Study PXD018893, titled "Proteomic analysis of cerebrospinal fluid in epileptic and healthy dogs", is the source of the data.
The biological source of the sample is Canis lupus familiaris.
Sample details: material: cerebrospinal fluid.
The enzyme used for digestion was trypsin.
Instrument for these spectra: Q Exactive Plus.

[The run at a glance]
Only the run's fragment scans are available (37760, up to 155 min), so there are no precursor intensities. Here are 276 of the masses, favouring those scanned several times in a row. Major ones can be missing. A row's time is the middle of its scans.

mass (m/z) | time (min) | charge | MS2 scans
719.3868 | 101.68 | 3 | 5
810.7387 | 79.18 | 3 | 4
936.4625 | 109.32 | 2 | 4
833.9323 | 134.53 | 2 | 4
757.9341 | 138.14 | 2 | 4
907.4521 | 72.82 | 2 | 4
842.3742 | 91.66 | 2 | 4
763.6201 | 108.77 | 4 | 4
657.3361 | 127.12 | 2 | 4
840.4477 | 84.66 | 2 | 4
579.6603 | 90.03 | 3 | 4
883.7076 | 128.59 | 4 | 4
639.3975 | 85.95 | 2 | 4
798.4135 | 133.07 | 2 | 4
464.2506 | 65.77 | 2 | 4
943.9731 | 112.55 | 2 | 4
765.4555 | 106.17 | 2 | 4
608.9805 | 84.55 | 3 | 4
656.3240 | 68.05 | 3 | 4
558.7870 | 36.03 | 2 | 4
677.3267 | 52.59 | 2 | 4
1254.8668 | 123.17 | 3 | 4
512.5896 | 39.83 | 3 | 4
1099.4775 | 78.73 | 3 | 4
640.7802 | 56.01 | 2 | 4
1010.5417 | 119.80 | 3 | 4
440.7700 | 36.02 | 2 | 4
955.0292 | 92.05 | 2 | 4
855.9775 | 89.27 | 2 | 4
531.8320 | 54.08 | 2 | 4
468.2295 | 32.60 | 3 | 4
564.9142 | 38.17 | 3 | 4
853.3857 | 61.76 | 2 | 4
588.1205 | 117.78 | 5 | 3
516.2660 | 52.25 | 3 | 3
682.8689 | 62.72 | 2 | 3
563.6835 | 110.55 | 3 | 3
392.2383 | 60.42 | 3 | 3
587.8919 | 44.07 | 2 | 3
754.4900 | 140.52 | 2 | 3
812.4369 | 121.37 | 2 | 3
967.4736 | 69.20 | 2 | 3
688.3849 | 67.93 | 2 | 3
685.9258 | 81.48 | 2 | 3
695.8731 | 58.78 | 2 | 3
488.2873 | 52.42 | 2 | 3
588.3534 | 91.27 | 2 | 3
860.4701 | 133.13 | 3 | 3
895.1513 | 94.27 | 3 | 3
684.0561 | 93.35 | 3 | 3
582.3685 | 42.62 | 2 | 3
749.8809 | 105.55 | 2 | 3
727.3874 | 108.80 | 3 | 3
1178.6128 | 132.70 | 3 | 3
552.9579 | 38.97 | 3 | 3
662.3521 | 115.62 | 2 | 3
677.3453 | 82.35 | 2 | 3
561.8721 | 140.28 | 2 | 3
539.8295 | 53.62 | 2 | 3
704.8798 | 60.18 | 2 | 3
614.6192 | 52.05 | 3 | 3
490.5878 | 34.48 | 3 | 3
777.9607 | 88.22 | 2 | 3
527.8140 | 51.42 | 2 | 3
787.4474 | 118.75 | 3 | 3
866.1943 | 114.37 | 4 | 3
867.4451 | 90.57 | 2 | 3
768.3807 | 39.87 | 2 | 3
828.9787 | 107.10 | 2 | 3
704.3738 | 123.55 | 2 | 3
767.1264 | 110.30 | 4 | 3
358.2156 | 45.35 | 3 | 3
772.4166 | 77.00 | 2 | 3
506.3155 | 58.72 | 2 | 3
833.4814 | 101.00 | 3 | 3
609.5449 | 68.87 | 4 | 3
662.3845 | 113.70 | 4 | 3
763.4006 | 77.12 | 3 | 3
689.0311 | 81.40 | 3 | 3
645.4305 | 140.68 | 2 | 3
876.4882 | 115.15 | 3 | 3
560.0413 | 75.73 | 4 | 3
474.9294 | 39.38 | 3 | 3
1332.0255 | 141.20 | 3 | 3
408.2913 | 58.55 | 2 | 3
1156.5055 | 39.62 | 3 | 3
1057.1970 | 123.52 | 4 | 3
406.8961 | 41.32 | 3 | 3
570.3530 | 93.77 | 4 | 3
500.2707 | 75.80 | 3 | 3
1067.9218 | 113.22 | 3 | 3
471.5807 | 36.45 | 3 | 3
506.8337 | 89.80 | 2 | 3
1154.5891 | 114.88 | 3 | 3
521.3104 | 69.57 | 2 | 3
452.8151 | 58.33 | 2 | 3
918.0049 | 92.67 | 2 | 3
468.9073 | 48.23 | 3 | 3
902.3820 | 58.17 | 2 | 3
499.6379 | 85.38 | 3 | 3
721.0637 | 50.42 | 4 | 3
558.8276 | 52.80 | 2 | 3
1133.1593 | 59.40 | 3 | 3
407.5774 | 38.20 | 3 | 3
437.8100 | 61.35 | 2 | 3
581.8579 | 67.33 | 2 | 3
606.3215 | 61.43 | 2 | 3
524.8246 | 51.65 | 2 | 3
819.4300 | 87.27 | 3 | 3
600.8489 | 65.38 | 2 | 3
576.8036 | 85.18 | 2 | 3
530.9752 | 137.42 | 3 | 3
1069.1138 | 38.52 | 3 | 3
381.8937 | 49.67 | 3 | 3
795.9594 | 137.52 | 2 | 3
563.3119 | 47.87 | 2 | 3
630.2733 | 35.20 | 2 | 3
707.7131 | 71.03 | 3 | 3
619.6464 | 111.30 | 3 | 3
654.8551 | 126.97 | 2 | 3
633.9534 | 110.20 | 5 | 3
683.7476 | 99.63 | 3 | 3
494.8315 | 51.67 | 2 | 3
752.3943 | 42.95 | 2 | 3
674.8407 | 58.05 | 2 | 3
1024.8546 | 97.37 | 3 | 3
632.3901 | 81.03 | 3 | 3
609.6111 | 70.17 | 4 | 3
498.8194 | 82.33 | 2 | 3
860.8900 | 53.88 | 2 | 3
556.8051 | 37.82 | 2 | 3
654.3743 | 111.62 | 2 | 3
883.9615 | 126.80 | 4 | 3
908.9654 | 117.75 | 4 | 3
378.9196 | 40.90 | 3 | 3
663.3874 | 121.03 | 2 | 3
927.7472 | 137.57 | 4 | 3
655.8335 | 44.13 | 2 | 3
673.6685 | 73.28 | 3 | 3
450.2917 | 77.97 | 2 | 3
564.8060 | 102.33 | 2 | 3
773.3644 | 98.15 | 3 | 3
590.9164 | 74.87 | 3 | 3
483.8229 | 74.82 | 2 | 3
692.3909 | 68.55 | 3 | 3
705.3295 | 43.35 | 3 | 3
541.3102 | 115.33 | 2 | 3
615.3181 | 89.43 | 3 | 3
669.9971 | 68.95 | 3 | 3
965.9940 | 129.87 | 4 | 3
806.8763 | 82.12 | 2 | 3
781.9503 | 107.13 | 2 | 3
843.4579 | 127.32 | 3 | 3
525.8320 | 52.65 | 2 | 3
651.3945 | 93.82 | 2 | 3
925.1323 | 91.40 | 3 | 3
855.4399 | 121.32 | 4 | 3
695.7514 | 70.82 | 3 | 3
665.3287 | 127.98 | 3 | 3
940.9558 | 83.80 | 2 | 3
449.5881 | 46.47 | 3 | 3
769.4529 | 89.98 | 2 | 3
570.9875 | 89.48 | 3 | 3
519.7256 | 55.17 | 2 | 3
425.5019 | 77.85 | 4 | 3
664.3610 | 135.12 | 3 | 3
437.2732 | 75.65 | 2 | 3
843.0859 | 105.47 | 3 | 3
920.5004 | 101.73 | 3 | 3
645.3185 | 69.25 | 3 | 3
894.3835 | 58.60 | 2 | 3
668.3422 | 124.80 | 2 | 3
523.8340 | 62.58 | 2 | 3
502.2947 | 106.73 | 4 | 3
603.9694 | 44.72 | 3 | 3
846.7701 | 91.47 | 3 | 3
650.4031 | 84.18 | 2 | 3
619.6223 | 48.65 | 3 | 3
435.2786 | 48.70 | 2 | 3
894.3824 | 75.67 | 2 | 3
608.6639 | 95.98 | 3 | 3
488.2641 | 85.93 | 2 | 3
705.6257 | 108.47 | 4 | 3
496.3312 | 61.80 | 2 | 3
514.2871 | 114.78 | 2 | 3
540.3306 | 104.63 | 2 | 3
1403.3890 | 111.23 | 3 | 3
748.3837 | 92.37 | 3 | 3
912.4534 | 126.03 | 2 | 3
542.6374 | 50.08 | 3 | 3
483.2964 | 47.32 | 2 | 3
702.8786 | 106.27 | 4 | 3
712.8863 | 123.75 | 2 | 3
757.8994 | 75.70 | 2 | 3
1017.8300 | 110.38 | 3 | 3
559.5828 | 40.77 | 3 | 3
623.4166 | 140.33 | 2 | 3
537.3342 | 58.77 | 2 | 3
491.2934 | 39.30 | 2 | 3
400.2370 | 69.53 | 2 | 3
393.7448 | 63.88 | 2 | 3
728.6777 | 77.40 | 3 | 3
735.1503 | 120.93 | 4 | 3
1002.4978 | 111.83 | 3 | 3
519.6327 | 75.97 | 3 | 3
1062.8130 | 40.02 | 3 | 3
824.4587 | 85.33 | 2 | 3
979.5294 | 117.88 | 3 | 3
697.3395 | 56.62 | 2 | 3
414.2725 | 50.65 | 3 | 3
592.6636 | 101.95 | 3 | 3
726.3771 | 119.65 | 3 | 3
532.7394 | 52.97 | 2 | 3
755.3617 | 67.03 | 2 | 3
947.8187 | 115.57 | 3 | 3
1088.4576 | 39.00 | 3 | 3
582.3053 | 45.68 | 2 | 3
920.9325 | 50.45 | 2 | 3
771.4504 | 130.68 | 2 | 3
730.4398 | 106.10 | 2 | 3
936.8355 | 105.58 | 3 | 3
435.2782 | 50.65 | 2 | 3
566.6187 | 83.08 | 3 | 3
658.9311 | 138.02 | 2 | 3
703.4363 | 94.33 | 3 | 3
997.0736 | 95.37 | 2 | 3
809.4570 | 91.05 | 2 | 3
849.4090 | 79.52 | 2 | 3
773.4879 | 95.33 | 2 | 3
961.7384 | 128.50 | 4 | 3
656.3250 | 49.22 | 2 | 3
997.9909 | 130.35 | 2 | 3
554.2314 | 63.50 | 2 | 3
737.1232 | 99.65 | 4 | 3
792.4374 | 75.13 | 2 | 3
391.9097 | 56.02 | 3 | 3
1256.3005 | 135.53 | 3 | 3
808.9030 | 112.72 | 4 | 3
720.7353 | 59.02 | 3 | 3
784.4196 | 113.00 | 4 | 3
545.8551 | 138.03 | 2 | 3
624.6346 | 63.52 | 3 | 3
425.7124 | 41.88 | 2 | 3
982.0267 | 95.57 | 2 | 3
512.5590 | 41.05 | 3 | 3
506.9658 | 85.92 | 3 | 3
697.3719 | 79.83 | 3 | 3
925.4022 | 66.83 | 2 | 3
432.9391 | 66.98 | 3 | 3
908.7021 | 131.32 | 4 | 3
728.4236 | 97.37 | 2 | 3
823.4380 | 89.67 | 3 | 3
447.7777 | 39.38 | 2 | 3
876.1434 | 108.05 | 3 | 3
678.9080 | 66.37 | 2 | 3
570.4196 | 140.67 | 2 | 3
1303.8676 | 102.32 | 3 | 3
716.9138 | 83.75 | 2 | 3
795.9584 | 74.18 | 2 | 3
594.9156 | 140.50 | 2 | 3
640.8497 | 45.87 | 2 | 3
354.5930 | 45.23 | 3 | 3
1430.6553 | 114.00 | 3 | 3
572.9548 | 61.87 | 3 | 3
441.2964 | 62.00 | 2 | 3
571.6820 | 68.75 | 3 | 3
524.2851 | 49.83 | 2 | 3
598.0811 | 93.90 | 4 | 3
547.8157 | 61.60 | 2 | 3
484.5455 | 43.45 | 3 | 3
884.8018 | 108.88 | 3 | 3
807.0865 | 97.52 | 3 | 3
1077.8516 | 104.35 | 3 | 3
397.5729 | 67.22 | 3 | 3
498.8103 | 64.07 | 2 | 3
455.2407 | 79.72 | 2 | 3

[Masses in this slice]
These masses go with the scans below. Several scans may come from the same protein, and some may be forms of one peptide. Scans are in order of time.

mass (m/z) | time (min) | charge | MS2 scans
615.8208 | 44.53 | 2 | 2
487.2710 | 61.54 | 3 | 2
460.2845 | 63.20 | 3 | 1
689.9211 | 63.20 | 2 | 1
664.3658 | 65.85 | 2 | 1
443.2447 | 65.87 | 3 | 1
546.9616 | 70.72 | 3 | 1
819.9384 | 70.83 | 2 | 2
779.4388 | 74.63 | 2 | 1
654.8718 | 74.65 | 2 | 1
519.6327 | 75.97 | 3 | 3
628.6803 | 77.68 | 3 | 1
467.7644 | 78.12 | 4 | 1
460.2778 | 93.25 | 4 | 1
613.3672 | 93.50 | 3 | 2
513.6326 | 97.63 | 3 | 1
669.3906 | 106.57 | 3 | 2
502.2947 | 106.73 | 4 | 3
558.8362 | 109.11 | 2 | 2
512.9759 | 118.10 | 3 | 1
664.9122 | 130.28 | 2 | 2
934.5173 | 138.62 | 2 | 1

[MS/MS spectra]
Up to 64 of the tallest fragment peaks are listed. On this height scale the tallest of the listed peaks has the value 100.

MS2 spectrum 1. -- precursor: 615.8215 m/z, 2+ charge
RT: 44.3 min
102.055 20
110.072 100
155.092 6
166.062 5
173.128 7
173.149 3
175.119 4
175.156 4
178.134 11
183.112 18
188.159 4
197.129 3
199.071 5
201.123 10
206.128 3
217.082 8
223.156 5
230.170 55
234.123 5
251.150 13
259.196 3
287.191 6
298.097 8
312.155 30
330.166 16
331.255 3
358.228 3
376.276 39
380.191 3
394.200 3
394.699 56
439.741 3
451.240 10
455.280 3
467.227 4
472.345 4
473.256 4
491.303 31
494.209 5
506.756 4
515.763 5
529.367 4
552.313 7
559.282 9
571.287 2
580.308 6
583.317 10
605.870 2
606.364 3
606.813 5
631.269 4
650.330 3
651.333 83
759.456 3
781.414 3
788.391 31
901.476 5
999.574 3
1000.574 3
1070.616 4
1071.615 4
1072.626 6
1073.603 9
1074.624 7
ID: LSELHC[+57.0215]DK[+229.1629], almost certain, 99%
Labelled peaks:
  102.055 imm E
  110.072 imm H
  173.128 a2+
  183.112 b2-H2O+
  199.071 int. SE-H2O
  201.123 b2+
  217.082 int. SE
  223.156 int. LH-CO
  230.170 whole tag
  251.150 int. LH
  298.097 int. HC[+57.0215]
  312.155 b3-H2O+
  330.166 b3+
  376.276 y1+
  380.191 int. ELH
  394.699 y4++
  451.240 y5++
  467.227 int. SELH
  491.303 y2+
  506.756 y6-H2O++
  515.763 y6++
  552.313 a5+
  559.282 y7++
  580.308 b5+
  606.813 parent-H2O++
  651.333 y3+
  788.391 y4+
  901.476 y5+

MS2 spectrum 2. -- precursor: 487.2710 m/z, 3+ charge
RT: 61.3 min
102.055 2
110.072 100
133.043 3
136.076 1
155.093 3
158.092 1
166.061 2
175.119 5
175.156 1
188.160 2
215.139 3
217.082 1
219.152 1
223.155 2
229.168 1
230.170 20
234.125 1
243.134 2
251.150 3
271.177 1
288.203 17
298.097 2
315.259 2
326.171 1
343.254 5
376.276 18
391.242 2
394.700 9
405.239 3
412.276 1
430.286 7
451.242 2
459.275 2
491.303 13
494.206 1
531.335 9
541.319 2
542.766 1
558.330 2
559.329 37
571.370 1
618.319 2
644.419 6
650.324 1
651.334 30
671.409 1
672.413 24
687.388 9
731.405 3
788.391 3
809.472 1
Compared with scan 1, this peptide measures about 229.16 Da heavier. The peaks in common include that scan's y1+, y2+, y3+, y4+, y4++ and y5++. Shifted by that mass: scan 1's b2+ to 430.286, b3+ to 559.329, b5+ to 809.472.
ID: [+229.1629]-LSELHC[+57.0215]DK[+229.1629], almost certain, 99%
Labelled peaks:
  102.055 imm E
  110.072 imm H
  133.043 imm C(cam)
  215.139 int. EL-CO
  217.082 int. SE
  223.155 int. LH-CO
  230.170 whole tag
  243.134 int. EL
  251.150 int. LH
  298.097 int. HC[+57.0215]
  315.259 a1+
  326.171 y3++
  343.254 b1+
  376.276 y1+
  394.700 y4++
  405.239 b5++
  412.276 b2-H2O+
  430.286 b2+
  451.242 y5++
  491.303 y2+
  531.335 a3+
  541.319 b3-H2O+
  542.766 b7++
  559.329 b3+
  644.419 a4+
  651.334 y3+
  672.413 b4+
  788.391 y4+
  809.472 b5+

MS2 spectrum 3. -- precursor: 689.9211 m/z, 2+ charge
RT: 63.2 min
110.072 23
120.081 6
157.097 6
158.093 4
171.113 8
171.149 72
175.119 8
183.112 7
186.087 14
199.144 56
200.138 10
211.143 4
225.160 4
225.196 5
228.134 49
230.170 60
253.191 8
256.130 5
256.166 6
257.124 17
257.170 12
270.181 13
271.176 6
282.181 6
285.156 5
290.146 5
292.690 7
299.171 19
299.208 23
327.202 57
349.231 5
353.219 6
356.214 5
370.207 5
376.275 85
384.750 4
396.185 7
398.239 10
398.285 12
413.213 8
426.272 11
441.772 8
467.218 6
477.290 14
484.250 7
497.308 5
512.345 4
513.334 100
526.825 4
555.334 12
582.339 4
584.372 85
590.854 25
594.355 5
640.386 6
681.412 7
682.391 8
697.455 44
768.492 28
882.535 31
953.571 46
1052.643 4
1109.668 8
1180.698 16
ID: VVAGVANALAHK[+229.1629], almost certain, 99%
Labelled peaks:
  110.072 imm H
  157.097 int. GV
  158.093 int. AN-CO
  171.113 int. VA
  171.149 a2+
  186.087 int. AN
  199.144 b2+
  228.134 int. VAG
  230.170 whole tag
  256.166 int. ALA
  257.124 int. ANA
  270.181 b3+
  285.156 int. VAN
  299.171 int. NAL
  299.208 a4+
  327.202 b4+
  370.207 int. ANAL
  376.275 y1+
  426.272 b5+
  441.772 y6++
  477.290 y7++
  497.308 b6+
  513.334 y2+
  526.825 y8++
  555.334 y9++
  582.339 y10-NH3++
  584.372 y3+
  590.854 y10++
  640.386 y11++
  681.412 parent-NH3++
  682.391 b8+
  697.455 y4+
  768.492 y5+
  882.535 y6+
  953.571 y7+
  1052.643 y8+
  1109.668 y9+
  1180.698 y10+

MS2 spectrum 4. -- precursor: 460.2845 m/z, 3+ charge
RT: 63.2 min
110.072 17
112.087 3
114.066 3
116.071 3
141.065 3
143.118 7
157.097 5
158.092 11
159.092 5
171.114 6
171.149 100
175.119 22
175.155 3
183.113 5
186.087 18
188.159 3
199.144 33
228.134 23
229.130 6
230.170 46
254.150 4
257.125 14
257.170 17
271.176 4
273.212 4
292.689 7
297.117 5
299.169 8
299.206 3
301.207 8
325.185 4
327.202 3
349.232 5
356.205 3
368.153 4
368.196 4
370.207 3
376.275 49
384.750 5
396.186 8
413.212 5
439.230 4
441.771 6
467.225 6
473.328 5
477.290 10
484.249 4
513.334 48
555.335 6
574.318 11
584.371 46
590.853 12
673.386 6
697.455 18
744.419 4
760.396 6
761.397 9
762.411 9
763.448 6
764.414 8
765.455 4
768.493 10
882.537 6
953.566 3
The same neutral mass as scan 3, at another charge and at about the same time. The peaks in common include scan 3's y4+, y5+, y6+, y6++, y7+, y7++, y9++ and y10++.
ID: VVAGVANALAHK[+229.1629], almost certain, 99%
Labelled peaks:
  110.072 imm H
  143.118 int. VA-CO
  157.097 int. GV
  158.092 int. AN-CO
  171.114 int. VA
  171.149 a2+
  186.087 int. AN
  199.144 b2+
  228.134 int. VAG
  230.170 whole tag
  257.125 int. ANA
  257.170 y2++
  292.689 y3++
  299.169 int. NAL
  299.206 a4+
  327.202 b4+
  349.232 y4++
  370.207 int. ANAL
  376.275 y1+
  384.750 y5++
  441.771 y6++
  477.290 y7++
  513.334 y2+
  555.335 y9++
  584.371 y3+
  590.853 y10++
  697.455 y4+
  768.493 y5+
  882.537 y6+
  953.566 y7+

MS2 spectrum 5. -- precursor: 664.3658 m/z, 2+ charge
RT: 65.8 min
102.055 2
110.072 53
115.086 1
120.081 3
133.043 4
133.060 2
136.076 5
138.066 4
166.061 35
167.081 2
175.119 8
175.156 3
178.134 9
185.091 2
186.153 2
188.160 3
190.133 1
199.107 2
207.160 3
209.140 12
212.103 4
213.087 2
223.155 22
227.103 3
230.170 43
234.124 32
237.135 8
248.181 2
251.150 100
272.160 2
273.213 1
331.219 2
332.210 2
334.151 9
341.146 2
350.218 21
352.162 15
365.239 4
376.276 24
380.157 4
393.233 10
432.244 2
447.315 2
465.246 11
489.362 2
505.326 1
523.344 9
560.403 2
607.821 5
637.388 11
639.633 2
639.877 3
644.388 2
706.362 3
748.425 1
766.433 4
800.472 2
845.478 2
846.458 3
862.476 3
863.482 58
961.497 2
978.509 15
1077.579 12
ID: LHVDPENFK[+229.1629], almost certain, 99%
Labelled peaks:
  102.055 imm E
  110.072 imm H
  120.081 imm F
  185.091 int. DP-CO
  199.107 int. PE-CO
  209.140 int. HV-CO
  213.087 int. DP
  223.155 a2+
  227.103 int. PE
  230.170 whole tag
  237.135 int. HV
  251.150 b2+
  332.210 b3-H2O+
  341.146 int. PEN
  350.218 b3+
  352.162 int. HVD
  376.276 y1+
  432.244 y5++
  465.246 b4+
  523.344 y2+
  607.821 y8++
  637.388 y3+
  748.425 y4-H2O+
  766.433 y4+
  845.478 y5-H2O+
  846.458 y5-NH3+
  863.482 y5+
  978.509 y6+
  1077.579 y7+

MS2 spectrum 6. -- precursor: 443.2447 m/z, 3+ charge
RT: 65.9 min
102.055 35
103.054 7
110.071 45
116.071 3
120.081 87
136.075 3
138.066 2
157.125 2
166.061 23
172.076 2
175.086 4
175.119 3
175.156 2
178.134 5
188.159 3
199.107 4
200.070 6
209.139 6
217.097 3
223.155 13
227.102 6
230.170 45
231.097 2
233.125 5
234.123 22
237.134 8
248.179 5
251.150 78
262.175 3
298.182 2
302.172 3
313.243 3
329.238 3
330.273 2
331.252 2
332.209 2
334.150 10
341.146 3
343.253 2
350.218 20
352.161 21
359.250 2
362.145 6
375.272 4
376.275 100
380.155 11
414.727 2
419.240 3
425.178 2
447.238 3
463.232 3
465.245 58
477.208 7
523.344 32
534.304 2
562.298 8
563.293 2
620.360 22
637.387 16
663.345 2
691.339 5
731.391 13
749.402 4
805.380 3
The same neutral mass as scan 5, at another charge and at about the same time. The peaks in common include that scan's b2+, b3+, b4+, y1+, y2+ and y3+.
ID: LHVDPENFK[+229.1629], almost certain, 99%
Labelled peaks:
  102.055 imm E
  110.071 imm H
  120.081 imm F
  199.107 int. PE-CO
  209.139 int. HV-CO
  223.155 a2+
  227.102 int. PE
  230.170 whole tag
  233.125 b4++
  237.134 int. HV
  251.150 b2+
  262.175 y2++
  332.209 b3-H2O+
  341.146 int. PEN
  350.218 b3+
  352.161 int. HVD
  359.250 y1-NH3+
  376.275 y1+
  447.238 b4-H2O+
  465.245 b4+
  523.344 y2+
  534.304 a5+
  562.298 b5+
  620.360 y3-NH3+
  637.387 y3+
  663.345 a6+
  691.339 b6+
  749.402 y4-NH3+
  805.380 b7+

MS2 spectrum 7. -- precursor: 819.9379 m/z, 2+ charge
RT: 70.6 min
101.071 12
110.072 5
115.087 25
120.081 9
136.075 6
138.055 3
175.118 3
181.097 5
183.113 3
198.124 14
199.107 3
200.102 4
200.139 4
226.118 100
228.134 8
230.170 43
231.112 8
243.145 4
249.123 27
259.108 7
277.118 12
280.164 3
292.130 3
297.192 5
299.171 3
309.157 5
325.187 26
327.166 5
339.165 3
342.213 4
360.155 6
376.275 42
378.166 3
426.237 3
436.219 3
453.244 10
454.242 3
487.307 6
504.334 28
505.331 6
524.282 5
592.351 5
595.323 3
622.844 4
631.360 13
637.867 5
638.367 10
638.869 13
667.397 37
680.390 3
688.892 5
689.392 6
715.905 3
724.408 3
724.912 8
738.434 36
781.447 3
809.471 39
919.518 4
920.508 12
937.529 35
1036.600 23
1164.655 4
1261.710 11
ID: EFTPQVQAAYQK[+229.1629], almost certain, 99%
Labelled peaks:
  101.071 imm Q
  120.081 imm F
  136.075 imm Y
  181.097 int. TP-H2O
  198.124 int. PQ-CO
  199.107 int. TP
  200.102 int. QA
  200.139 int. QV-CO
  226.118 int. PQ
  228.134 int. QV
  230.170 whole tag
  249.123 a2+
  259.108 b2-H2O+
  277.118 b2+
  292.130 int. YQ
  299.171 int. VQA
  309.157 int. TPQ-H2O
  325.187 int. PQV
  327.166 int. TPQ
  360.155 b3-H2O+
  376.275 y1+
  378.166 b3+
  426.237 int. TPQV
  453.244 int. PQVQ
  487.307 y2-NH3+
  504.334 y2+
  524.282 int. PQVQA
  595.323 int. PQVQAA
  622.844 y9-NH3++
  631.360 y9++
  667.397 y3+
  738.434 y4+
  809.471 y5+
  920.508 y6-NH3+
  937.529 y6+
  1036.600 y7+
  1164.655 y8+
  1261.710 y9+

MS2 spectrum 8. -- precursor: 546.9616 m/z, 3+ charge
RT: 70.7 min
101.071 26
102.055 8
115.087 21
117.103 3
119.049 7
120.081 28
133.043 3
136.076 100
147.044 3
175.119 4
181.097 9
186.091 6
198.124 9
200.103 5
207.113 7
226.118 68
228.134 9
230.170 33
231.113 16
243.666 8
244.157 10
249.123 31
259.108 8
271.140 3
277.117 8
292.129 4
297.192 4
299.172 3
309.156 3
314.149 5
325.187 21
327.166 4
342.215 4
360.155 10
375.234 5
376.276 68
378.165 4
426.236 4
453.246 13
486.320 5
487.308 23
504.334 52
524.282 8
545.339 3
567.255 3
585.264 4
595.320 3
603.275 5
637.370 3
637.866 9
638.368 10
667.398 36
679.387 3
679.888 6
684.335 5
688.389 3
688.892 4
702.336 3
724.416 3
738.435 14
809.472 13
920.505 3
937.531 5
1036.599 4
Same neutral mass as scan 7, at another charge and at about the same time. Shared peaks include that scan's b3+, y1+, y2+, y3+, y4+, y5+, y6+ and y7+.
ID: EFTPQVQAAYQK[+229.1629], almost certain, 99%
Labelled peaks:
  101.071 imm Q
  102.055 a1+
  120.081 imm F
  136.076 imm Y
  198.124 int. PQ-CO
  200.103 int. QA
  226.118 int. PQ
  228.134 int. QV
  230.170 whole tag
  244.157 y2-NH3++
  249.123 a2+
  259.108 b2-H2O+
  271.140 int. QAA
  277.117 b2+
  292.129 int. YQ
  299.172 int. VQA
  309.156 int. TPQ-H2O
  325.187 int. PQV
  327.166 int. TPQ
  360.155 b3-H2O+
  376.276 y1+
  378.165 b3+
  426.236 int. TPQV
  453.246 int. PQVQ
  486.320 y2-H2O+
  487.308 y2-NH3+
  504.334 y2+
  524.282 int. PQVQA
  585.264 b5-H2O+
  595.320 int. PQVQAA
  603.275 b5+
  667.398 y3+
  684.335 b6-H2O+
  738.435 y4+
  809.472 y5+
  920.505 y6-NH3+
  937.531 y6+
  1036.599 y7+

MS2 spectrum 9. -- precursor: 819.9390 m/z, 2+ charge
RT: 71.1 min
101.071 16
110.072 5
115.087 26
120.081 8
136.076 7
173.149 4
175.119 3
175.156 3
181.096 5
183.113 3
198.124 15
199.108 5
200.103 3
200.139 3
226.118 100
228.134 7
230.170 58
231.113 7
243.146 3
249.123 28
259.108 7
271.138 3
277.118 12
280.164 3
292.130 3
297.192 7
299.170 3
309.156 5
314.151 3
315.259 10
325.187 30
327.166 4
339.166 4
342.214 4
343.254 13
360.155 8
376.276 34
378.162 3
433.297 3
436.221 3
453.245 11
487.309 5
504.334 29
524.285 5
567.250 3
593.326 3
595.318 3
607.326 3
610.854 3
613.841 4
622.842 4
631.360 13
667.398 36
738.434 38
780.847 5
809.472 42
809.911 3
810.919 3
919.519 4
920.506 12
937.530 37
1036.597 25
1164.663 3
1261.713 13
The same neutral mass as scan 8, at another charge and at about the same time. The peaks in common include scan 8's b3+, y1+, y2+, y3+, y4+, y5+, y6+ and y7+.
ID: EFTPQVQAAYQK[+229.1629], almost certain, 99%
Labelled peaks:
  101.071 imm Q
  120.081 imm F
  136.076 imm Y
  181.096 int. TP-H2O
  198.124 int. PQ-CO
  199.108 int. TP
  200.103 int. QA
  200.139 int. QV-CO
  226.118 int. PQ
  228.134 int. QV
  230.170 whole tag
  249.123 a2+
  259.108 b2-H2O+
  271.138 int. QAA
  277.118 b2+
  292.130 int. YQ
  299.170 int. VQA
  309.156 int. TPQ-H2O
  325.187 int. PQV
  327.166 int. TPQ
  360.155 b3-H2O+
  376.276 y1+
  378.162 b3+
  453.245 int. PQVQ
  487.309 y2-NH3+
  504.334 y2+
  524.285 int. PQVQA
  595.318 int. PQVQAA
  622.842 y9-NH3++
  631.360 y9++
  667.398 y3+
  738.434 y4+
  809.472 y5+
  920.506 y6-NH3+
  937.530 y6+
  1036.597 y7+
  1164.663 y8+
  1261.713 y9+

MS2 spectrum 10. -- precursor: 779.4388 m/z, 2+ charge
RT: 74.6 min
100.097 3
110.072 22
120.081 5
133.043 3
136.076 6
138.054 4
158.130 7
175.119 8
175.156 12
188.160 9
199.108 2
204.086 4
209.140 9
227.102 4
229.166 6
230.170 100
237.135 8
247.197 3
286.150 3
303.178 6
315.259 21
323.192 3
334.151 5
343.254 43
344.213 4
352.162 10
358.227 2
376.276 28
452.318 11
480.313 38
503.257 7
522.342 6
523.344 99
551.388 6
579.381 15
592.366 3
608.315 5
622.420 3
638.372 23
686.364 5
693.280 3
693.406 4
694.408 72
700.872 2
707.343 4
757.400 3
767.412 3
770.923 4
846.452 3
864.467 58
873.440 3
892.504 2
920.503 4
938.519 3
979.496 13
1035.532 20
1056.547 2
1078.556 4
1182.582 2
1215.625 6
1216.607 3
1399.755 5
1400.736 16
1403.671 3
Relative to scan 6, the neutral mass is about 230.15 Da heavier. Shared peaks include scan 6's y1+ and y2+. Moved by the same mass: that scan's b7+ to 1035.532.
ID: [+229.1629]-LHVDPEN[+0.9840]FK[+229.1629], almost certain, 99%
Labelled peaks:
  110.072 imm H
  120.081 imm F
  199.108 int. PE-CO
  209.140 int. HV-CO
  227.102 int. PE
  230.170 whole tag
  237.135 int. HV
  315.259 a1+
  343.254 b1+
  352.162 int. HVD
  376.276 y1+
  452.318 a2+
  480.313 b2+
  523.344 y2+
  551.388 a3+
  579.381 b3+
  608.315 y8++
  638.372 y3+
  694.408 b4+
  767.412 y4+
  770.923 parent-NH3++
  846.452 y5-H2O+
  864.467 y5+
  892.504 a6+
  920.503 b6+
  979.496 y6+
  1035.532 b7+
  1078.556 y7+
  1215.625 y8+

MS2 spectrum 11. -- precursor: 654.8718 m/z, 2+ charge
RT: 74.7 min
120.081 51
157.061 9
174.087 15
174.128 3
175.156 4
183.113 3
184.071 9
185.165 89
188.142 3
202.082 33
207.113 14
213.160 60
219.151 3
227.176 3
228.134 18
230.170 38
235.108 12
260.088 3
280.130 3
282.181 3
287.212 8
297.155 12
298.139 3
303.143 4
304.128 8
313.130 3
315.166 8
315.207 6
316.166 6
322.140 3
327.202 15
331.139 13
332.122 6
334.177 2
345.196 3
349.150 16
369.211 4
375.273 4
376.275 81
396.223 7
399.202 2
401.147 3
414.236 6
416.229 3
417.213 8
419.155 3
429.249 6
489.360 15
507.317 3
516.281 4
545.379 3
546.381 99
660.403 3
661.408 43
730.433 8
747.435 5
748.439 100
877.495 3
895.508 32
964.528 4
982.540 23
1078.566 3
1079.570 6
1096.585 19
ID: VLNSFSDGLK[+229.1629], almost certain, 99%
Labelled peaks:
  120.081 imm F
  174.087 int. NS-CO
  184.071 int. NS-H2O
  185.165 a2+
  202.082 int. NS
  207.113 int. SF-CO
  213.160 b2+
  228.134 int. LN
  230.170 whole tag
  235.108 int. SF
  260.088 int. SDG
  297.155 int. LNS-H2O
  304.128 int. SFS-H2O
  315.166 int. LNS
  322.140 int. SFS
  327.202 b3+
  331.139 int. NSF-H2O
  349.150 int. NSF
  376.275 y1+
  396.223 b4-H2O+
  414.236 b4+
  489.360 y2+
  546.381 y3+
  661.408 y4+
  730.433 y5-H2O+
  748.439 y5+
  877.495 y6-H2O+
  895.508 y6+
  964.528 y7-H2O+
  982.540 y7+
  1078.566 y8-H2O+
  1096.585 y8+

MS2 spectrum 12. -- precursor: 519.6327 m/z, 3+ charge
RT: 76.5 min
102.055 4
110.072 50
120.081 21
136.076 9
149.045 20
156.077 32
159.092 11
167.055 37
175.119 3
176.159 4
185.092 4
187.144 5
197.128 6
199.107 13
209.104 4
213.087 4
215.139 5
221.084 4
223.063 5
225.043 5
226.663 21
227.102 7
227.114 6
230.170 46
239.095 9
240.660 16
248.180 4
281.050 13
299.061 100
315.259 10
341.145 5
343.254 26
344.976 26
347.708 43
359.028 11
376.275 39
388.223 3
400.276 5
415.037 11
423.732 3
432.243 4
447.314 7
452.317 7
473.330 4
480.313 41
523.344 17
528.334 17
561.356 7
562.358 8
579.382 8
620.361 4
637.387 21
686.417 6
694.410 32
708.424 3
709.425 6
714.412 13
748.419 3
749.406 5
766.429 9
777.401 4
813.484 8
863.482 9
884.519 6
Compared with scan 5, this peptide measures about 229.16 Da heavier. Shared peaks include that scan's y1+, y2+, y3+, y4+, y5+ and y5++. Shifted by that mass: that scan's b2+ to 480.313, b3+ to 579.382, b4+ to 694.410.
ID: [+229.1629]-LHVDPENFK[+229.1629], almost certain, 99%
Labelled peaks:
  102.055 imm E
  110.072 imm H
  120.081 imm F
  185.092 int. DP-CO
  199.107 int. PE-CO
  213.087 int. DP
  227.102 int. PE
  230.170 whole tag
  240.660 b2++
  315.259 a1+
  341.145 int. PEN
  343.254 b1+
  347.708 b4++
  376.275 y1+
  423.732 y5-NH3++
  432.243 y5++
  452.317 a2+
  480.313 b2+
  523.344 y2+
  579.382 b3+
  620.361 y3-NH3+
  637.387 y3+
  694.410 b4+
  748.419 y4-H2O+
  749.406 y4-NH3+
  766.429 y4+
  863.482 y5+

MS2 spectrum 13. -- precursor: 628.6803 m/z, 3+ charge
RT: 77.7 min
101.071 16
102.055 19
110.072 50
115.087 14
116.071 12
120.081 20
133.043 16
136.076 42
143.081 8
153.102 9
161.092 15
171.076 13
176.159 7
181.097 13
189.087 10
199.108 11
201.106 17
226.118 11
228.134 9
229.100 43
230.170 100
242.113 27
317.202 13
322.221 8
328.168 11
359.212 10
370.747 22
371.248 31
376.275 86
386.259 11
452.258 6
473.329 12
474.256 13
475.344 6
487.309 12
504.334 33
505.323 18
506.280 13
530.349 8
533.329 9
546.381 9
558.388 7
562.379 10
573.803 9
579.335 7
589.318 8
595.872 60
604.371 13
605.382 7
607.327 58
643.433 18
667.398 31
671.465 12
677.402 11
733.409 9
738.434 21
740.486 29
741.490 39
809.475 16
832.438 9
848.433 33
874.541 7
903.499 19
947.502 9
Against scan 9, the neutral mass is about 245.16 Da heavier. The peaks in common include scan 9's y1+, y2+, y3+, y4+ and y5+.
ID: [+229.1629]-EFTP[+15.9949]QVQAAYQK[+229.1629], more likely than not, 70%
Labelled peaks:
  101.071 imm Q
  102.055 imm E
  120.081 imm F
  136.076 imm Y
  230.170 whole tag
  359.212 b1+
  376.275 y1+
  487.309 y2-NH3+
  504.334 y2+
  506.280 b2+
  579.335 a3+
  589.318 b3-H2O+
  607.327 b3+
  667.398 y3+
  738.434 y4+
  809.475 y5+
  848.433 b5+
  947.502 b6+

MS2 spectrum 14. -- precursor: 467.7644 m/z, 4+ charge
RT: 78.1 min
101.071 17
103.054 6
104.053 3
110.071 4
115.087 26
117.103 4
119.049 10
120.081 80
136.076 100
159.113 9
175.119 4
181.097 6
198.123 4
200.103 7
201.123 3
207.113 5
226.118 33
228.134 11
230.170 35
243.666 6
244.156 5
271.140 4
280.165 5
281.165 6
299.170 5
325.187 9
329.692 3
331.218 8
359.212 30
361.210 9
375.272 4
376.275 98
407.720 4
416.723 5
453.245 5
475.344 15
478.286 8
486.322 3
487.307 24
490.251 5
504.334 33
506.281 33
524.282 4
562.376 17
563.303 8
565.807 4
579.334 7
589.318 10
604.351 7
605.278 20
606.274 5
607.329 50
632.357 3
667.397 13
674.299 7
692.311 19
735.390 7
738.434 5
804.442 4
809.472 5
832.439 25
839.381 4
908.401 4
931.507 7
Against scan 9, the neutral mass is about 229.17 Da heavier. Shared peaks include scan 9's y1+, y2+, y3+, y4+ and y5+. Moved by the same mass: that scan's b2+ to 506.281, b3+ to 607.329.
ID: [+229.1629]-EFTPQVQAAYQK[+229.1629], almost certain, 99%
Labelled peaks:
  101.071 imm Q
  120.081 imm F
  136.076 imm Y
  198.123 int. PQ-CO
  200.103 int. QA
  226.118 int. PQ
  228.134 int. QV
  230.170 whole tag
  244.156 y2-NH3++
  271.140 int. QAA
  299.170 int. VQA
  325.187 int. PQV
  331.218 a1+
  359.212 b1+
  361.210 y4-NH3++
  376.275 y1+
  453.245 int. PQVQ
  478.286 a2+
  486.322 y2-H2O+
  487.307 y2-NH3+
  504.334 y2+
  506.281 b2+
  524.282 int. PQVQA
  579.334 a3+
  589.318 b3-H2O+
  607.329 b3+
  667.397 y3+
  738.434 y4+
  804.442 a5+
  809.472 y5+
  832.439 b5+
  931.507 b6+
Probably mixed in: [+229.1629]-MEDSFSVK[+229.1629] (3+), giving y2+ 475.344, b2+ 490.251, y3+ 562.376, b3+ 605.278, b4+ 692.311, b5+ 839.381

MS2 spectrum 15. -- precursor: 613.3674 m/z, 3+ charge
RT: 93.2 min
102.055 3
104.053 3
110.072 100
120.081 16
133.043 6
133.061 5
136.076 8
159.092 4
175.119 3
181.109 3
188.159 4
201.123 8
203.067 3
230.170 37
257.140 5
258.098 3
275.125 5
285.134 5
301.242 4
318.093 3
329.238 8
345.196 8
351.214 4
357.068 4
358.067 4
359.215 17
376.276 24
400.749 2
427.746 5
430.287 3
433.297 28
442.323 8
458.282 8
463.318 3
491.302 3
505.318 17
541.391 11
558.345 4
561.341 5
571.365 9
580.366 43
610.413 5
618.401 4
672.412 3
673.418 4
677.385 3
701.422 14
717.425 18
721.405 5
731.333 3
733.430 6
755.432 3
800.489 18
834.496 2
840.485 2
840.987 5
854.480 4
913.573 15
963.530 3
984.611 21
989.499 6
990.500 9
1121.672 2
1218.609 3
ID: [+229.1629]-VLVC[+57.0215]VLAHHFGK[+229.1629], almost certain, 99%
Labelled peaks:
  110.072 imm H
  120.081 imm F
  133.043 imm C(cam)
  230.170 whole tag
  257.140 int. HF-CO
  275.125 int. HH
  285.134 int. HF
  301.242 a1+
  329.238 b1+
  359.215 y4++
  376.276 y1+
  427.746 y5++
  433.297 y2+
  442.323 b2+
  541.391 b3+
  561.341 b8++
  580.366 y3+
  701.422 b4+
  717.425 y4+
  755.432 y11++
  800.489 b5+
  854.480 y5+
  913.573 b6+
  984.611 b7+
  1121.672 b8+

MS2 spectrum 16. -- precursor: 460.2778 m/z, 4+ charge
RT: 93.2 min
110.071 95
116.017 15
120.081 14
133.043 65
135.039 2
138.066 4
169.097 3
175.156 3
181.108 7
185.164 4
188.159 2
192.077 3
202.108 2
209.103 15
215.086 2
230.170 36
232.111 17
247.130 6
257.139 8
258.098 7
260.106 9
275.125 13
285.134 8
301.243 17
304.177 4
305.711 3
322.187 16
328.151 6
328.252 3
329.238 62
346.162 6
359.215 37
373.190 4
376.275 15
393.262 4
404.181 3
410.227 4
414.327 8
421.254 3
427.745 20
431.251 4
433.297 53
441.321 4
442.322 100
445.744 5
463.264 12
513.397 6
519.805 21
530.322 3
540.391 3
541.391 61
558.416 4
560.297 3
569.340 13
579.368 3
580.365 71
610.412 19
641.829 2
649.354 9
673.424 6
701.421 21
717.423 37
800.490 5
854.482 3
The same neutral mass as scan 15, at another charge and at about the same time. Shared peaks include scan 15's b5+, y1+, y2+, y3+, y4+, y4++, y5+ and y5++.
ID: [+229.1629]-VLVC[+57.0215]VLAHHFGK[+229.1629], almost certain, 99%
Labelled peaks:
  110.071 imm H
  120.081 imm F
  133.043 imm C(cam)
  181.108 int. AH-CO
  209.103 int. AH
  230.170 whole tag
  232.111 int. VC[+57.0215]-CO
  247.130 int. HH-CO
  257.139 int. HF-CO
  260.106 int. VC[+57.0215]
  275.125 int. HH
  285.134 int. HF
  301.243 a1+
  322.187 int. LAH
  329.238 b1+
  346.162 int. AHH
  359.215 y4++
  373.190 int. LVC[+57.0215]
  376.275 y1+
  414.327 a2+
  421.254 int. VLAH
  427.745 y5++
  433.297 y2+
  442.322 b2+
  463.264 y6++
  513.397 a3+
  519.805 y7++
  541.391 b3+
  569.340 y8++
  580.365 y3+
  649.354 y9++
  673.424 a4+
  701.421 b4+
  717.423 y4+
  800.490 b5+
  854.482 y5+

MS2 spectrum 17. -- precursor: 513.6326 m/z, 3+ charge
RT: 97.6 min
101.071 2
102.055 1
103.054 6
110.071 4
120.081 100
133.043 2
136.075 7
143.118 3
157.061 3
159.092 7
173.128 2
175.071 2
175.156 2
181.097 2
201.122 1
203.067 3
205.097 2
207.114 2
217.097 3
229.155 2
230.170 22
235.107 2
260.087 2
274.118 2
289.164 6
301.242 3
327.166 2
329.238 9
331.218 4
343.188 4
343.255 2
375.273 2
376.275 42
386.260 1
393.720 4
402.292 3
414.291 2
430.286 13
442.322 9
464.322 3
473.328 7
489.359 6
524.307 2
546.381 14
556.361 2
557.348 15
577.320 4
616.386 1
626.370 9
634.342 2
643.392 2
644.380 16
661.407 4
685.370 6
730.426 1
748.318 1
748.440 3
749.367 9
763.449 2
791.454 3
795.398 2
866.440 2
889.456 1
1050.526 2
Relative to scan 11, this peptide measures about 230.15 Da heavier. Recurring here: that scan's y1+, y2+, y3+, y4+ and y5+. Shifted by that mass: that scan's b3+ to 557.348, b4+ to 644.380.
ID: [+229.1629]-VLN[+0.9840]SFSDGLK[+229.1629], almost certain, 99%
Labelled peaks:
  120.081 imm F
  175.071 int. N[+0.9840]S-CO
  203.067 int. N[+0.9840]S
  207.114 int. SF-CO
  217.097 int. SF-H2O
  230.170 whole tag
  235.107 int. SF
  260.087 int. SDG
  301.242 a1+
  329.238 b1+
  376.275 y1+
  442.322 b2+
  489.359 y2+
  546.381 y3+
  557.348 b3+
  616.386 a4+
  626.370 b4-H2O+
  643.392 y4-H2O+
  644.380 b4+
  661.407 y4+
  730.426 y5-H2O+
  748.440 y5+
  763.449 a5+
  791.454 b5+
  1050.526 b8+

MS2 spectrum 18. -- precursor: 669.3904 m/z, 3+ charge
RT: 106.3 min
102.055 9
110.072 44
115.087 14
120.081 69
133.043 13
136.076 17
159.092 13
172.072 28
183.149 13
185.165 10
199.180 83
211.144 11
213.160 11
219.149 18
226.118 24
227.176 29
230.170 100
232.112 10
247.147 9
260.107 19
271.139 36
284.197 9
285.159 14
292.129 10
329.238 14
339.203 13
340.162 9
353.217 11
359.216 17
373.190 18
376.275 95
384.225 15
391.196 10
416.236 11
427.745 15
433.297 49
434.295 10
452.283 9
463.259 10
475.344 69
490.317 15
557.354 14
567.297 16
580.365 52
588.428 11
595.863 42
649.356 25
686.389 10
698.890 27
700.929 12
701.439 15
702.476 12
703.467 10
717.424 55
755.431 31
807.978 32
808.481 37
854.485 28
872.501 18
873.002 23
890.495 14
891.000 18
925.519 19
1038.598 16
Against scan 16, this peptide measures about 168.07 Da heavier. Shared peaks include scan 16's y2+, y3+, y4+, y4++, y5+, y5++, y6++ and y9++.
ID: LLGNVLVC[+57.0215]VLAHHFGK[+229.1629], almost certain, 99%
Labelled peaks:
  110.072 imm H
  120.081 imm F
  133.043 imm C(cam)
  172.072 int. GN
  185.165 int. VL-CO
  199.180 a2+
  213.160 int. VL
  227.176 b2+
  230.170 whole tag
  232.112 int. VC[+57.0215]-CO
  260.107 int. VC[+57.0215]
  271.139 int. GNV
  284.197 b3+
  359.216 y4++
  373.190 int. LVC[+57.0215]
  376.275 y1+
  384.225 int. LGNV
  427.745 y5++
  433.297 y2+
  463.259 y6++
  580.365 y3+
  649.356 y9++
  698.890 y10++
  717.424 y4+
  755.431 y11++
  854.485 y5+
  890.495 y14++
  891.000 y14++ M+1
  925.519 y6+
  1038.598 y7+

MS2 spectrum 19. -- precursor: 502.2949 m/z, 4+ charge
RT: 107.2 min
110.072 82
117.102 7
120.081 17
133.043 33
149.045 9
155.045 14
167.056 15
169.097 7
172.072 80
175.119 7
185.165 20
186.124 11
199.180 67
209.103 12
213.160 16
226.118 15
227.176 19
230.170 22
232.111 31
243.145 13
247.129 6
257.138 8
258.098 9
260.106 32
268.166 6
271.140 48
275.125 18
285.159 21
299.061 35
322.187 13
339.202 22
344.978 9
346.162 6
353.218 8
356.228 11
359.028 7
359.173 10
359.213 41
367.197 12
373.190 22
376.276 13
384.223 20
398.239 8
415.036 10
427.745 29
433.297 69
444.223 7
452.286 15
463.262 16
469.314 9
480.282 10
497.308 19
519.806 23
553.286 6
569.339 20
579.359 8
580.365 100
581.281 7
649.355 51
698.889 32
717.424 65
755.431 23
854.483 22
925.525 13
Same neutral mass as scan 18, in a different charge state. Recurring here: scan 18's y4++, y5+, y5++, y6+, y6++, y9++, y10++ and y11++.
ID: LLGNVLVC[+57.0215]VLAHHFGK[+229.1629], almost certain, 99%
Labelled peaks:
  110.072 imm H
  120.081 imm F
  133.043 imm C(cam)
  172.072 int. GN
  185.165 int. VL-CO
  199.180 a2+
  209.103 int. AH
  213.160 int. VL
  227.176 b2+
  230.170 whole tag
  232.111 int. VC[+57.0215]-CO
  247.129 int. HH-CO
  260.106 int. VC[+57.0215]
  271.140 int. GNV
  275.125 int. HH
  322.187 int. LAH
  346.162 int. AHH
  359.173 int. VC[+57.0215]V
  359.213 y4++
  373.190 int. LVC[+57.0215]
  376.276 y1+
  384.223 int. LGNV
  398.239 b4+
  427.745 y5++
  433.297 y2+
  463.262 y6++
  469.314 a5+
  480.282 b5-NH3+
  497.308 b5+
  519.806 y7++
  569.339 y8++
  580.365 y3+
  649.355 y9++
  698.889 y10++
  717.424 y4+
  755.431 y11++
  854.483 y5+
  925.525 y6+

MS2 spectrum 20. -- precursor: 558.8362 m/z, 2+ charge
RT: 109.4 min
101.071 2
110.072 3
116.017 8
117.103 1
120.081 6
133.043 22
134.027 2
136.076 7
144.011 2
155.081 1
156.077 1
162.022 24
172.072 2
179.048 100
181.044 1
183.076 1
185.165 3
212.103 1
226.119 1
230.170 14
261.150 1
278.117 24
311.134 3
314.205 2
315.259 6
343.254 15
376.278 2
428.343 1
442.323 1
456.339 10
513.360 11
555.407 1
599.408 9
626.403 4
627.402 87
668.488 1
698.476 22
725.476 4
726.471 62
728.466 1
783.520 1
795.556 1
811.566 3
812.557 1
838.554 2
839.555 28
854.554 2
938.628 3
ID: [+229.1629]-LLGNVLVC[+57.0215], almost certain, 99%
Labelled peaks:
  133.043 imm C(cam)
  172.072 int. GN
  179.048 y1+
  230.170 whole tag
  278.117 y2+
  315.259 a1+
  343.254 b1+
  428.343 a2+
  456.339 b2+
  513.360 b3+
  599.408 a4+
  627.402 b4+
  698.476 a5+
  726.471 b5+
  839.555 b6+
  938.628 b7+

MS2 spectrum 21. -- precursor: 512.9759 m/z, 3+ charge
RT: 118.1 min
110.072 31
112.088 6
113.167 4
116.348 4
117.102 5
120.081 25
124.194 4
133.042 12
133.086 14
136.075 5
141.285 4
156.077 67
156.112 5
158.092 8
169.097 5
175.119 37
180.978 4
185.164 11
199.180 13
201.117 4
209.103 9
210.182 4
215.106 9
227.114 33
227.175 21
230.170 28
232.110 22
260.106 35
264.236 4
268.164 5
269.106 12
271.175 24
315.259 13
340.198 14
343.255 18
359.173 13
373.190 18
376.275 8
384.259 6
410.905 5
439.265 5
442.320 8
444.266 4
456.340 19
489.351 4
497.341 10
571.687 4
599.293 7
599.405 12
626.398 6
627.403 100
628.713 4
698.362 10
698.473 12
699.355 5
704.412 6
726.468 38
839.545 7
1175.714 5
Relative to scan 20, this peptide measures about 420.25 Da heavier. Shared peaks include scan 20's b1+, b2+, b4+, b5+ and b6+. Moved by the same mass: that scan's y1+ to 599.293 (y5+ here), y2+ to 698.362 (y6+ here).
ID: [+229.1629]-LLGNVLVC[+57.0215]VLAH, almost certain, 99%
Labelled peaks:
  110.072 imm H
  133.042 imm C(cam)
  156.077 y1+
  209.103 y2-H2O+
  227.114 y2+
  230.170 whole tag
  232.110 int. VC[+57.0215]-CO
  260.106 int. VC[+57.0215]
  315.259 a1+
  340.198 y3+
  343.255 b1+
  359.173 int. VC[+57.0215]V
  373.190 int. LVC[+57.0215]
  439.265 y4+
  456.340 b2+
  599.293 y5+
  599.405 a4+
  627.403 b4+
  698.362 y6+
  698.473 a5+
  726.468 b5+
  839.545 b6+

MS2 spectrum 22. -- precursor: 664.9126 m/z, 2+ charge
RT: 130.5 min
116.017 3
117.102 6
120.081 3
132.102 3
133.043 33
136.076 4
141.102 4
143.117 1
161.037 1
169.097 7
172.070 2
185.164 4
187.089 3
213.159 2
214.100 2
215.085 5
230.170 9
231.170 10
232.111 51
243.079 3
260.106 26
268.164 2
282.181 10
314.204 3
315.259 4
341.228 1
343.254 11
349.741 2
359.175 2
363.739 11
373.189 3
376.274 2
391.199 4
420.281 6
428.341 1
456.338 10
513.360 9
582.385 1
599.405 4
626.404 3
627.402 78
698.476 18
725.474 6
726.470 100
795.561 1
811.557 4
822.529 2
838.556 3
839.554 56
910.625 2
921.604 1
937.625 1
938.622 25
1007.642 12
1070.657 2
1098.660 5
Relative to scan 21, this peptide measures about 208.10 Da lighter. Shared peaks include scan 21's b1+, b2+, b4+, b5+ and b6+. Moved by the same mass: scan 21's y3+ to 132.102 (y1+ here), y4+ to 231.170 (y2+ here), y5+ to 391.199 (y3+ here).
ID: [+229.1629]-LLGNVLVC[+57.0215]VL, almost certain, 99%
Labelled peaks:
  132.102 y1+
  133.043 imm C(cam)
  172.070 int. GN
  213.159 y2-H2O+
  230.170 whole tag
  231.170 y2+
  232.111 int. VC[+57.0215]-CO
  260.106 int. VC[+57.0215]
  315.259 a1+
  343.254 b1+
  359.175 int. VC[+57.0215]V
  373.189 y3-H2O+
  391.199 y3+
  428.341 a2+
  456.338 b2+
  513.360 b3+
  599.405 a4+
  627.402 b4+
  698.476 a5+
  726.470 b5+
  811.557 a6+
  822.529 b6-NH3+
  839.554 b6+
  910.625 a7+
  921.604 b7-NH3+
  938.622 b7+
  1070.657 a8+
  1098.660 b8+

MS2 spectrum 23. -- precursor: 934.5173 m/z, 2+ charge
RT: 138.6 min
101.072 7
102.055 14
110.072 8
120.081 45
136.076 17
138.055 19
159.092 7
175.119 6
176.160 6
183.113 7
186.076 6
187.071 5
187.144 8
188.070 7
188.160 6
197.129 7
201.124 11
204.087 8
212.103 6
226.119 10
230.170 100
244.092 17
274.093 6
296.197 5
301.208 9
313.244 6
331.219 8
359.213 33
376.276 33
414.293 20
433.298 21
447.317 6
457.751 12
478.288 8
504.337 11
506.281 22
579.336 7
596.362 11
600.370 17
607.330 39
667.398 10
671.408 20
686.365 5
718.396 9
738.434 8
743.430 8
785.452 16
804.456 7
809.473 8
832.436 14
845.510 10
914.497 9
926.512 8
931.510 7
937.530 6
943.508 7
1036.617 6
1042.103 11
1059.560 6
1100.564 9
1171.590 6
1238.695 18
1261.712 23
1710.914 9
The same neutral mass as scan 14, at another charge, but 60 min later. The peaks in common include scan 14's b3+, b5+, b6+, y1+, y2+, y3+, y4+ and y5+.
ID: [+229.1629]-EFTPQVQAAYQK[+229.1629], almost certain, 99%
Labelled peaks:
  101.072 imm Q
  102.055 imm E
  120.081 imm F
  136.076 imm Y
  230.170 whole tag
  331.219 a1+
  359.213 b1+
  376.276 y1+
  478.288 a2+
  504.337 y2+
  506.281 b2+
  579.336 a3+
  607.330 b3+
  667.398 y3+
  686.365 b4-H2O+
  738.434 y4+
  809.473 y5+
  832.436 b5+
  931.510 b6+
  937.530 y6+
  1059.560 b7+
  1261.712 y9+

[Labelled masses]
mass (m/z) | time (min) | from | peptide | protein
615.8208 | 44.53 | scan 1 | LSELHC[+57.0215]DK[+229.1629] | HBB (or a close relative)
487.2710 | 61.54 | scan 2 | [+229.1629]-LSELHC[+57.0215]DK[+229.1629] | HBB (or a close relative)
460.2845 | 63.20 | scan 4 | VVAGVANALAHK[+229.1629] | HBB (or a close relative)
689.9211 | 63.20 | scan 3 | VVAGVANALAHK[+229.1629] | HBB (or a close relative)
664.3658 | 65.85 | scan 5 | LHVDPENFK[+229.1629] | HBB (or a close relative)
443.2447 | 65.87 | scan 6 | LHVDPENFK[+229.1629] | HBB (or a close relative)
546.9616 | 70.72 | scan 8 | EFTPQVQAAYQK[+229.1629] | HBB (or a close relative)
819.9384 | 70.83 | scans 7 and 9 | EFTPQVQAAYQK[+229.1629] | HBB (or a close relative)
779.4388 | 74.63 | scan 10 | [+229.1629]-LHVDPEN[+0.9840]FK[+229.1629] | HBB (or a close relative)
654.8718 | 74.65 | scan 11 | VLNSFSDGLK[+229.1629] | HBB (or a close relative)
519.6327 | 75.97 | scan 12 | [+229.1629]-LHVDPENFK[+229.1629] | HBB (or a close relative)
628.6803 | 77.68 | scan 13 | [+229.1629]-EFTP[+15.9949]QVQAAYQK[+229.1629] (uncertain) | HBB (or a close relative), if the peptide is right
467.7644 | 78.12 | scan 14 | [+229.1629]-EFTPQVQAAYQK[+229.1629] | HBB (or a close relative)
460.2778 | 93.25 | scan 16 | [+229.1629]-VLVC[+57.0215]VLAHHFGK[+229.1629] | HBB (or a close relative)
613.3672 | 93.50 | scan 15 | [+229.1629]-VLVC[+57.0215]VLAHHFGK[+229.1629] | HBB (or a close relative)
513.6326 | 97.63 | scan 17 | [+229.1629]-VLN[+0.9840]SFSDGLK[+229.1629] | HBB (or a close relative)
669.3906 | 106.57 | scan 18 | LLGNVLVC[+57.0215]VLAHHFGK[+229.1629] | HBB (or a close relative)
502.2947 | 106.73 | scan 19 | LLGNVLVC[+57.0215]VLAHHFGK[+229.1629] | HBB (or a close relative)
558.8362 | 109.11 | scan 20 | [+229.1629]-LLGNVLVC[+57.0215] | HBB (or a close relative)
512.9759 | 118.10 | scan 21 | [+229.1629]-LLGNVLVC[+57.0215]VLAH | HBB (or a close relative)
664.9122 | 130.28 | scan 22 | [+229.1629]-LLGNVLVC[+57.0215]VL | HBB (or a close relative)
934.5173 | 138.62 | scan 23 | [+229.1629]-EFTPQVQAAYQK[+229.1629] | HBB (or a close relative)

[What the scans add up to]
- Scans 1, 2, 3, 4, 5, 6, 7, 8, 9, 10, 11, 12, 14, 15, 16, 17, 18, 19, 20, 21, 22 and 23: 10 peptides of Hemoglobin subunit beta (HBB, P60524). These scans cover residues 67-76 and 88-144 of its 146 residues. 1 of the peptides could also come from a close relative. Scan 13 may belong here too.